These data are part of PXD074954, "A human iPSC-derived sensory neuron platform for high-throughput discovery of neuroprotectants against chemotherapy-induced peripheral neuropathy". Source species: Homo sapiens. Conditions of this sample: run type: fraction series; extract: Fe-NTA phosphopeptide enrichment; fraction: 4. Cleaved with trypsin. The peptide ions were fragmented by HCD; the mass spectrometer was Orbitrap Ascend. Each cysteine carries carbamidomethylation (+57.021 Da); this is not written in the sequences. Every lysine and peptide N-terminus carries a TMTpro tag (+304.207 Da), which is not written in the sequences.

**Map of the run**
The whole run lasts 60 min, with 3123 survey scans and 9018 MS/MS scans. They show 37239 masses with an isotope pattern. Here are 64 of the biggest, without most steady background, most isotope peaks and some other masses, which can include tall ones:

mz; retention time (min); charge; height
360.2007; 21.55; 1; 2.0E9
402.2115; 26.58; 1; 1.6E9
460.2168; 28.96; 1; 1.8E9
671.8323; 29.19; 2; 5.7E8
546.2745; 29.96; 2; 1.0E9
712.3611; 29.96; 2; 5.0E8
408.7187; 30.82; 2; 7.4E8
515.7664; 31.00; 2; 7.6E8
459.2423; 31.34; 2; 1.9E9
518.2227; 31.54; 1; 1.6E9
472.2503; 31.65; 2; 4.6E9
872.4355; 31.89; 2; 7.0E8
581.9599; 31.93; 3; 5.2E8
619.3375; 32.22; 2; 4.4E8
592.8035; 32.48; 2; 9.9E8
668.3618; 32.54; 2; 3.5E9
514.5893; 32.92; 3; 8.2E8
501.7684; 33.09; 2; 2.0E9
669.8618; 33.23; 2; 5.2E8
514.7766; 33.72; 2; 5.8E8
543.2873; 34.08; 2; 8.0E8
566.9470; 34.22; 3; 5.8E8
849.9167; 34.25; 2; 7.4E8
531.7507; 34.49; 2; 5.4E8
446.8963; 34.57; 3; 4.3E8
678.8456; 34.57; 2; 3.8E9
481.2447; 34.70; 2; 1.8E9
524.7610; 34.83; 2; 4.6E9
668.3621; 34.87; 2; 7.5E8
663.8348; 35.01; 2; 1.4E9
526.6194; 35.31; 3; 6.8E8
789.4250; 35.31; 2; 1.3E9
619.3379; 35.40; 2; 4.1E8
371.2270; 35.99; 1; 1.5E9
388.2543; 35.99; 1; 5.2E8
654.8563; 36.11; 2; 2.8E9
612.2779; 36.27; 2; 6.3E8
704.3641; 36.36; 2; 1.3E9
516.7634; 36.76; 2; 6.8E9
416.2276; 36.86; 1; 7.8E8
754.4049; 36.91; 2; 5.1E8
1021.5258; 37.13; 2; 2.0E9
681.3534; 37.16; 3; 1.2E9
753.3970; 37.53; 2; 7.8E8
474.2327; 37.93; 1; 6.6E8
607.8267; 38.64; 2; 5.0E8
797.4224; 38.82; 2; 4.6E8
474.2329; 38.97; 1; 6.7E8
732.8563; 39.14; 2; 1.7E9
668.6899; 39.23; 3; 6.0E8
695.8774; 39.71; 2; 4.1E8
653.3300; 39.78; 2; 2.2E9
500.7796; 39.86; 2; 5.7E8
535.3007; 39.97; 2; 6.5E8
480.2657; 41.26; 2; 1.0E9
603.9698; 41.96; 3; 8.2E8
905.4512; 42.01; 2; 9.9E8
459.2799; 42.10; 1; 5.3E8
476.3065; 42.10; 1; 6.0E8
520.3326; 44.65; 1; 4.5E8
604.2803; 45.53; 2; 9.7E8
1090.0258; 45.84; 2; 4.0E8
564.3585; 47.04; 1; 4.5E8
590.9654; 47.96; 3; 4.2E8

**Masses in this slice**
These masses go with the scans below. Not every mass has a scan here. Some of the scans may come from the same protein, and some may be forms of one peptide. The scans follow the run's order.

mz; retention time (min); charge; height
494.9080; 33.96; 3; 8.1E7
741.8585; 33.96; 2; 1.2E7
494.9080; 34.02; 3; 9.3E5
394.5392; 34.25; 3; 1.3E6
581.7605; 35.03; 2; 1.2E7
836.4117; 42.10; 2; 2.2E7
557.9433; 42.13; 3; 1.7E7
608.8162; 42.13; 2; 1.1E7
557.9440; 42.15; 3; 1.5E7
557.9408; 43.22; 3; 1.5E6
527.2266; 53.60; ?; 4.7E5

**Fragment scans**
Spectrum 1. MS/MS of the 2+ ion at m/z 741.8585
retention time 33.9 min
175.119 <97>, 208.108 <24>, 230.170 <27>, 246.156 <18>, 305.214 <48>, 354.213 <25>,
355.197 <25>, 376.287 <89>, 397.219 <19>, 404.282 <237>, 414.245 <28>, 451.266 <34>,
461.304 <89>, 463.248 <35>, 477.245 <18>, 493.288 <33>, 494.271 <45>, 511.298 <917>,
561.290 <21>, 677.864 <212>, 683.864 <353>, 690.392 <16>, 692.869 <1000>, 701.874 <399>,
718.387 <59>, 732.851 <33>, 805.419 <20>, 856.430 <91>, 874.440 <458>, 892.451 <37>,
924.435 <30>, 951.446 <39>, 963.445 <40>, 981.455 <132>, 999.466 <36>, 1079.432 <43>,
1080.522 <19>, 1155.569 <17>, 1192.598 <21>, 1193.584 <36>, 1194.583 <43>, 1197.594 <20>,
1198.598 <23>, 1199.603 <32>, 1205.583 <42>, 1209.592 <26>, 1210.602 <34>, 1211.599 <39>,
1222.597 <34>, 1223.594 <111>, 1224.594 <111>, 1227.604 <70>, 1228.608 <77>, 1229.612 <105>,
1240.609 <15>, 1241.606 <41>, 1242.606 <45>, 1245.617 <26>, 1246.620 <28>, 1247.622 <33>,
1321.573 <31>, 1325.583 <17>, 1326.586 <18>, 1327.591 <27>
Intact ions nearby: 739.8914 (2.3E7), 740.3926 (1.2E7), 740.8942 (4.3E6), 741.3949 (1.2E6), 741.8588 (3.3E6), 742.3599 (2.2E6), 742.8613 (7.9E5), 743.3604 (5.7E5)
Peak annotations: y1 +R (175.119) | y2 +A (246.156) | y4 +PA (414.245) | y5 +P (511.298) | y10 (1079.432) | b1 +V (404.282) | b2 +G (461.304) | b4 +PC (718.387) | b5 +S (805.419) | y4-NH3 (397.219) | y5-NH3 (494.271) | y9-H3PO4 (924.435) | y10-H3PO4 (981.455) | b6-H3PO4 (874.440) | a1 (376.287) | a4 (690.392) | parent-H3PO4(2+) (692.869) | parent-H2O(2+) (732.851) | whole tag (305.214)
Shortlist: {"VGPCSS[Phospho]PPAAR": "99%"}
Source protein: Disks large homolog 5 (DLG5, Q8TDM6)

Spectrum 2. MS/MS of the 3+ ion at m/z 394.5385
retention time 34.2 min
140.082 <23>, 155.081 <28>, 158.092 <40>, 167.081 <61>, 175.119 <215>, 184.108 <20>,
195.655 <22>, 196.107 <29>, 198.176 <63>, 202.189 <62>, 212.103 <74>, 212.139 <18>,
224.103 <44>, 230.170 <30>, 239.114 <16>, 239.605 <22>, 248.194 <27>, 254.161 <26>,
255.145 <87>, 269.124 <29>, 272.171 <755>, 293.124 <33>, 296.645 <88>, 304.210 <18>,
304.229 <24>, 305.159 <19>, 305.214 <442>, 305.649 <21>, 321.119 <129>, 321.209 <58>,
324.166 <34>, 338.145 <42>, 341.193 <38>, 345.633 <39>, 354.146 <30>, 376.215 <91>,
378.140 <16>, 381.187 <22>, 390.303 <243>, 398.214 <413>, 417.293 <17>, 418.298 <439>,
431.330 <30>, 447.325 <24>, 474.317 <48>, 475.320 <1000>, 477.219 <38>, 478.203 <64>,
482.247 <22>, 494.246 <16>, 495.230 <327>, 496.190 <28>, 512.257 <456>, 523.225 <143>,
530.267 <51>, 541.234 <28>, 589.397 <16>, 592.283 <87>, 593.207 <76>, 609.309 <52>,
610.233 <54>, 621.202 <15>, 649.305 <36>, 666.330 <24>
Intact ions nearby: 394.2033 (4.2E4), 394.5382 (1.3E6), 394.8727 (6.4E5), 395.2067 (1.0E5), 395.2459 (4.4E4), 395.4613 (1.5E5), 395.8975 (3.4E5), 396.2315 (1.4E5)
Peak annotations: y1 +R (175.119) | y2 +P (272.171) | y4 +GS[Phospho] (496.190) | y5 +N (610.233) | y6(2+) +P (354.146) | b1 +L (418.298) | b2 +G (475.320) | y1-NH3 (158.092) | y2-H2O (254.161) | y2-NH3 (255.145) | y3-H3PO4 (341.193) | y4-H3PO4 (398.214) | y5-H3PO4 (512.257) | y5-NH3 (593.207) | y6-H3PO4 (609.309) | y6-H3PO4(2+) (305.159) | y6-NH3(2+) (345.633) | y7-H3PO4 (666.330) | a1 (390.303) | a2 (447.325) | internal GP (155.081) | internal PN-CO (184.108) | internal PN (212.103) | internal GPN (269.124) | whole tag (305.214)
Shortlist: {"LGPNGS[Phospho]PR": "99%"}
Source protein: Serine/threonine-protein kinase Nek1 (NEK1, Q96PY6)

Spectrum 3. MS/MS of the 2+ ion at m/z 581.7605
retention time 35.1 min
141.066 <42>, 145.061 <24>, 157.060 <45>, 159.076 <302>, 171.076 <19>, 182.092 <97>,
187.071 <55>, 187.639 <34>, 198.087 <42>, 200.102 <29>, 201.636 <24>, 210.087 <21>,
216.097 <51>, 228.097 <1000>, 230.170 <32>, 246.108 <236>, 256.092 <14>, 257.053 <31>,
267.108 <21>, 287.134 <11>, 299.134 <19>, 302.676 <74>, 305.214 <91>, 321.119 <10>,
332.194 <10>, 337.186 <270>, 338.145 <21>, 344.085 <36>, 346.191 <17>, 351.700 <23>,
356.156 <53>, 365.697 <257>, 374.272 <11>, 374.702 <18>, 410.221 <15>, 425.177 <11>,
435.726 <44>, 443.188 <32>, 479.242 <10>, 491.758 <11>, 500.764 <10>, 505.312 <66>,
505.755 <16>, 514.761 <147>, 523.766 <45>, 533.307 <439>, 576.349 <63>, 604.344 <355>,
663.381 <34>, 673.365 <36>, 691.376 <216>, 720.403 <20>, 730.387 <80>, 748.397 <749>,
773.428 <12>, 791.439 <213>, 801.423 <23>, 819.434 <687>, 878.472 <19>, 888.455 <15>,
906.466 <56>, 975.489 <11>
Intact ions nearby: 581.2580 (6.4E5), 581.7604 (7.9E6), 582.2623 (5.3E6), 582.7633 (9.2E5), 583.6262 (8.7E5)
Peak annotations: y2 +S[Phospho]A (257.053) | y3 +S (344.085) | b2 +PM (533.307) | b3 +A (604.344) | b4 +S (691.376) | b5 +G (748.397) | b6 +A (819.434) | b7 +S (906.466) | y2-H3PO4 (159.076) | y3-H3PO4 (246.108) | b4-H2O (673.365) | b5-H2O (730.387) | b6-H2O (801.423) | b7-H2O (888.455) | b8-H3PO4 (975.489) | a1 (374.272) | a2 (505.312) | a3 (576.349) | a4 (663.381) | a5 (720.403) | a6 (791.439) | a7 (878.472) | internal SG (145.061) | internal ASG-H2O (198.087) | internal ASG (216.097) | internal ASGA (287.134) | whole tag (305.214)
Shortlist: {"PMASGASS[Phospho]A": "99%"}
Source protein: Choline transporter-like protein 1 (SLC44A1, Q8WWI5)

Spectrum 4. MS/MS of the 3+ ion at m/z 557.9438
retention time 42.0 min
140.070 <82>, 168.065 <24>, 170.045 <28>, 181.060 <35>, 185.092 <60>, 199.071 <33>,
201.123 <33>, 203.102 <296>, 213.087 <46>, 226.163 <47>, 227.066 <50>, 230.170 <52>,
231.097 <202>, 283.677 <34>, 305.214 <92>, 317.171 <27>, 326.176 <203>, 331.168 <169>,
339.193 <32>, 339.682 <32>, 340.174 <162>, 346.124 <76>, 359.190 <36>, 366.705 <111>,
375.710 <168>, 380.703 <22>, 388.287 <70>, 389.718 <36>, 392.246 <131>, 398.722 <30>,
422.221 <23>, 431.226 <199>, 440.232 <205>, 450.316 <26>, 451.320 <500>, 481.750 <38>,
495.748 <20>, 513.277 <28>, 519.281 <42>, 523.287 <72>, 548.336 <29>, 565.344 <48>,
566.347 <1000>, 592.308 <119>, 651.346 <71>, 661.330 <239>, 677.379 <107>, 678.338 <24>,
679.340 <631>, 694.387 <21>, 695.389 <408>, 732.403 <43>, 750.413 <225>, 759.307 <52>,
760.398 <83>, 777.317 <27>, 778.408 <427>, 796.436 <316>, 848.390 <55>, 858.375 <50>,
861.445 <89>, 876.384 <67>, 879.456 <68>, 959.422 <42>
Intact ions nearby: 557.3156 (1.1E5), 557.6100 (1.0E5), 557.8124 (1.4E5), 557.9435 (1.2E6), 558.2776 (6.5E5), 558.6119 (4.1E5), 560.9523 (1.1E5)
Peak annotations: y1 +K (451.320) | y1(2+) (226.163) | y2 +D (566.347) | y2(2+) (283.677) | y3 +E (695.389) | y4 +T (796.436) | y4(2+) (398.722) | b1 +S (392.246) | b2 +M (523.287) | b4 +S[Phospho]S (777.317) | b5 +V (876.384) | y2-H2O (548.336) | y3-H2O (677.379) | y3-H2O(2+) (339.193) | y3-NH3(2+) (339.682) | y4-H2O(2+) (389.718) | b3-H3PO4 (592.308) | b4-H3PO4 (679.340) | b4-H2O (759.307) | b5-H3PO4 (778.408) | b5-H2O (858.375) | b6-H3PO4 (879.456) | b6-H2O (959.422) | a5 (848.390) | internal VT (201.123) | internal TE-CO (203.102) | internal TE-H2O (213.087) | internal TE (231.097) | internal TED (346.124) | whole tag (305.214)
Shortlist: {"SMS[Phospho]SVTEDK": "90%", "SMSS[Phospho]VTEDK": "10%"}
These differ only in where the modification sits.
Source protein: Krev interaction trapped protein 1 (KRIT1, O00522)

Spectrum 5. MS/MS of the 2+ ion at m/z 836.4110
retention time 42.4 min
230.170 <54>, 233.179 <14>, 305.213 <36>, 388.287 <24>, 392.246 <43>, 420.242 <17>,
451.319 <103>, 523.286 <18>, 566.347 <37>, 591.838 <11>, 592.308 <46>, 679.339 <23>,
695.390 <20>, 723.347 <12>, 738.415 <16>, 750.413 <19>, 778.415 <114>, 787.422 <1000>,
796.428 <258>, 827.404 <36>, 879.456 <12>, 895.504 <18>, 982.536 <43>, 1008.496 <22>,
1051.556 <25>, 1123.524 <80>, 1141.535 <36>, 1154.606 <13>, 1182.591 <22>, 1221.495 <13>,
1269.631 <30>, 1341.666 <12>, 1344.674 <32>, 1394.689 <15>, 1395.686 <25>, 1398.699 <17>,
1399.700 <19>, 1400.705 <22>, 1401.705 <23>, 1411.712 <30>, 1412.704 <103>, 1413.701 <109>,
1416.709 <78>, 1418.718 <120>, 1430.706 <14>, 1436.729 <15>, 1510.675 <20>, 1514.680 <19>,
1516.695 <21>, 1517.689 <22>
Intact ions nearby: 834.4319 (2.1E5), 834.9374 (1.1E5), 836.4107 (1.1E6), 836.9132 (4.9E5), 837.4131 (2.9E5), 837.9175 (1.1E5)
The same neutral mass as scan 4, in a different charge state and at about the same time. The peaks in common include scan 4's b1, b2, y1, y2, y3 and y4.
Peak annotations: y1 +K (451.319) | y2 +D (566.347) | y3 +E (695.390) | y4 +T (796.428) | y5 +V (895.504) | y6 +S (982.536) | b1 +S (392.246) | b2 +M (523.286) | b8 (1221.495) | y7-H3PO4 (1051.556) | y8-H3PO4 (1182.591) | b3-H3PO4 (592.308) | b4-H3PO4 (679.339) | b5-H3PO4 (778.415) | b6-H3PO4 (879.456) | b7-H3PO4 (1008.496) | b8-H3PO4 (1123.524) | parent-H3PO4(2+) (787.422) | parent-H2O(2+) (827.404) | whole tag (305.213)
Shortlist: {"SMS[Phospho]SVTEDK": "98%"}
Source protein: Krev interaction trapped protein 1 (KRIT1, O00522)

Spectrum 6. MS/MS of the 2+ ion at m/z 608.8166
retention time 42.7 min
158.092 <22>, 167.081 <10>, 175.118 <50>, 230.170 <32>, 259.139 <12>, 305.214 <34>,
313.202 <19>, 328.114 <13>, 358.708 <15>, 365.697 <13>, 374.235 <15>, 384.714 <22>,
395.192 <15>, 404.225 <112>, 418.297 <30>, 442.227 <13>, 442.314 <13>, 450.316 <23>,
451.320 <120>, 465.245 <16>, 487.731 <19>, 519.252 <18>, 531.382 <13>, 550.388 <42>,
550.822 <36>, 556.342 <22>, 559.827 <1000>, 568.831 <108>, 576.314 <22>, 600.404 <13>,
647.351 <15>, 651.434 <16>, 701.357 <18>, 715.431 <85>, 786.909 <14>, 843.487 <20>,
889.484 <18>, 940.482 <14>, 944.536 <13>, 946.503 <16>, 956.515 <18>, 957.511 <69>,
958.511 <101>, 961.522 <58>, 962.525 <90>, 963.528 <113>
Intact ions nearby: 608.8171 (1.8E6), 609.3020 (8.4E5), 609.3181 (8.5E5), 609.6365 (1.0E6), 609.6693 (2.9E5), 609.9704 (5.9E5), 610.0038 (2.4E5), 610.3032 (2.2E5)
Peak annotations: y1 +R (175.118) | y3 +QT (404.225) | y4 +D (519.252) | b1 +L (418.297) | b2 +L (531.382) | y1-NH3 (158.092) | y2-NH3 (259.139) | y6-H3PO4 (701.357) | b3-H3PO4 (600.404) | b4-H3PO4 (715.431) | b5-H3PO4 (843.487) | b6-H3PO4 (944.536) | parent-H3PO4(2+) (559.827) | whole tag (305.214)
Shortlist: {"LLS[Phospho]DQTR": "95%"}
Source protein: Disks large homolog 5 (DLG5, Q8TDM6)

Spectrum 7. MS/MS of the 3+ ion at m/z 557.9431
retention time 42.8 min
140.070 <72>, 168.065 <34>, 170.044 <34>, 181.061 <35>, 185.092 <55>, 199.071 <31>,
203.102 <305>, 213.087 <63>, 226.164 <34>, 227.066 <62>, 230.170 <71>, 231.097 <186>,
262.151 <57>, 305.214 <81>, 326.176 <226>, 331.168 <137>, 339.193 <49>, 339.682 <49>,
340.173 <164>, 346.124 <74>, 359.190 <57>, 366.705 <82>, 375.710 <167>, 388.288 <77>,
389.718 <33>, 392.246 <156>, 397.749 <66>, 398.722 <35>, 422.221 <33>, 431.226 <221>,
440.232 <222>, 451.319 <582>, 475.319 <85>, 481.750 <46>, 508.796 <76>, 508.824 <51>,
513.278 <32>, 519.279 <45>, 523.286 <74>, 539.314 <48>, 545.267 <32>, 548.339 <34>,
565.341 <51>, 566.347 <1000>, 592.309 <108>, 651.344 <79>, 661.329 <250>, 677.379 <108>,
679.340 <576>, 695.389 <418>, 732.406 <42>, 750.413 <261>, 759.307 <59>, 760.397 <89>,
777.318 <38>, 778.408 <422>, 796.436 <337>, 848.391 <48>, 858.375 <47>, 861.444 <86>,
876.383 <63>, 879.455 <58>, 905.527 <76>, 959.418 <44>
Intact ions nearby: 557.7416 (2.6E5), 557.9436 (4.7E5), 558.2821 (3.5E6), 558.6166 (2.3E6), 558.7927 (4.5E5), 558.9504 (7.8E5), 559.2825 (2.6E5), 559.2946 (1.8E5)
The same neutral mass as scan 5, at another charge and at about the same time. Recurring here: that scan's b1, b2, y1, y2, y3 and y4.
Peak annotations: y1 +K (451.319) | y1(2+) (226.164) | y2 +D (566.347) | y3 +E (695.389) | y4 +T (796.436) | y4(2+) (398.722) | b1 +S (392.246) | b2 +M (523.286) | b4 +S[Phospho]S (777.318) | b5 +V (876.383) | y2-H2O (548.339) | y3-H2O (677.379) | y3-H2O(2+) (339.193) | y3-NH3(2+) (339.682) | y4-H2O(2+) (389.718) | b3-H3PO4 (592.309) | b4-H3PO4 (679.340) | b4-H2O (759.307) | b5-H3PO4 (778.408) | b5-H2O (858.375) | b6-H3PO4 (879.455) | b6-H2O (959.418) | a5 (848.391) | internal TE-CO (203.102) | internal TE-H2O (213.087) | internal TE (231.097) | internal TED (346.124) | whole tag (305.214)
Shortlist: {"SMS[Phospho]SVTEDK": "90%", "SMSS[Phospho]VTEDK": "10%"}
These differ only in where the modification sits.
Source protein: Krev interaction trapped protein 1 (KRIT1, O00522)

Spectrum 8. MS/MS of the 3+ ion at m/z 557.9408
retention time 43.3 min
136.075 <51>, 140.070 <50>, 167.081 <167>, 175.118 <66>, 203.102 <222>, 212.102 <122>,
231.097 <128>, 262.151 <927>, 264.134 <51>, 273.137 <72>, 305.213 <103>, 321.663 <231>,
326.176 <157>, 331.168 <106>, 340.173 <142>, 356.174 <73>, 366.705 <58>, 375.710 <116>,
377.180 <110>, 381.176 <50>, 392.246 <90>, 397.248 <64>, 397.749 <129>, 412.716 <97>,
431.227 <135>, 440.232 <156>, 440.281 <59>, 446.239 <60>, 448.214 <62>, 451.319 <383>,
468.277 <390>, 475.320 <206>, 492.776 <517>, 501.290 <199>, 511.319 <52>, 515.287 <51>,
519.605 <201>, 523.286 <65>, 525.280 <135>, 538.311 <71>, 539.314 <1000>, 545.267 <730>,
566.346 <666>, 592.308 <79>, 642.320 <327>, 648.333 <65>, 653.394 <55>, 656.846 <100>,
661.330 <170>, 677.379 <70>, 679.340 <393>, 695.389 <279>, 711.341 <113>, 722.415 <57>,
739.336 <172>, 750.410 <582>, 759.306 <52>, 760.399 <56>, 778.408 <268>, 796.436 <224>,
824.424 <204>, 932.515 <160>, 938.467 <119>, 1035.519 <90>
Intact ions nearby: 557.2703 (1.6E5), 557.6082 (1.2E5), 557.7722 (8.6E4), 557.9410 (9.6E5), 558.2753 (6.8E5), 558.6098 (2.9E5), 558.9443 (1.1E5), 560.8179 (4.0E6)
The same neutral mass as scan 5, at another charge. Recurring here: scan 5's b1, b2, y1, y2, y3 and y4.
Peak annotations: y1 +K (451.319) | y2 +D (566.346) | y3 +E (695.389) | y4 +T (796.436) | b1 +S (392.246) | b2 +M (523.286) | y3-H2O (677.379) | b3-H3PO4 (592.308) | b4-H3PO4 (679.340) | b4-H2O (759.306) | b5-H3PO4 (778.408) | parent-H3PO4(3+) (525.280) | whole tag (305.213)
Shortlist: {"SMS[Phospho]SVTEDK": "80%", "SMSS[Phospho]VTEDK": "20%"}
These differ only in where the modification sits.
Source protein: Krev interaction trapped protein 1 (KRIT1, O00522)

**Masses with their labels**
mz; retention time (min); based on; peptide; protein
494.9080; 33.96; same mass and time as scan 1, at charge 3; VGPCSS[Phospho]PPAAR; DLG5
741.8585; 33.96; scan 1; VGPCSS[Phospho]PPAAR; DLG5
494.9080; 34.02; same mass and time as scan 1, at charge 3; VGPCSS[Phospho]PPAAR; DLG5
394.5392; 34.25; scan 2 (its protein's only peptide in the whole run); LGPNGS[Phospho]PR; NEK1 (rests on one peptide)
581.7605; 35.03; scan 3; PMASGASS[Phospho]A; SLC44A1
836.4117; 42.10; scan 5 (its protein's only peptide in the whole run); SMS[Phospho]SVTEDK; KRIT1 (rests on one peptide)
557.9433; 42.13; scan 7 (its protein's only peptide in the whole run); SMS[Phospho]SVTEDK (site uncertain); KRIT1 (rests on one peptide)
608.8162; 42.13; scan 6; LLS[Phospho]DQTR; DLG5
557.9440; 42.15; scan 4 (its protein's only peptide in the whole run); SMS[Phospho]SVTEDK (site uncertain); KRIT1 (rests on one peptide)
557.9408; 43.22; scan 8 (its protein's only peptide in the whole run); SMS[Phospho]SVTEDK (site uncertain); KRIT1 (rests on one peptide)
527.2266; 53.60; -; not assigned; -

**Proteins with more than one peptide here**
- Scans 1 and 6: 2 peptides of Disks large homolog 5 (DLG5, Q8TDM6). These scans cover residues 233-239 and 1204-1214 of its 1919 residues.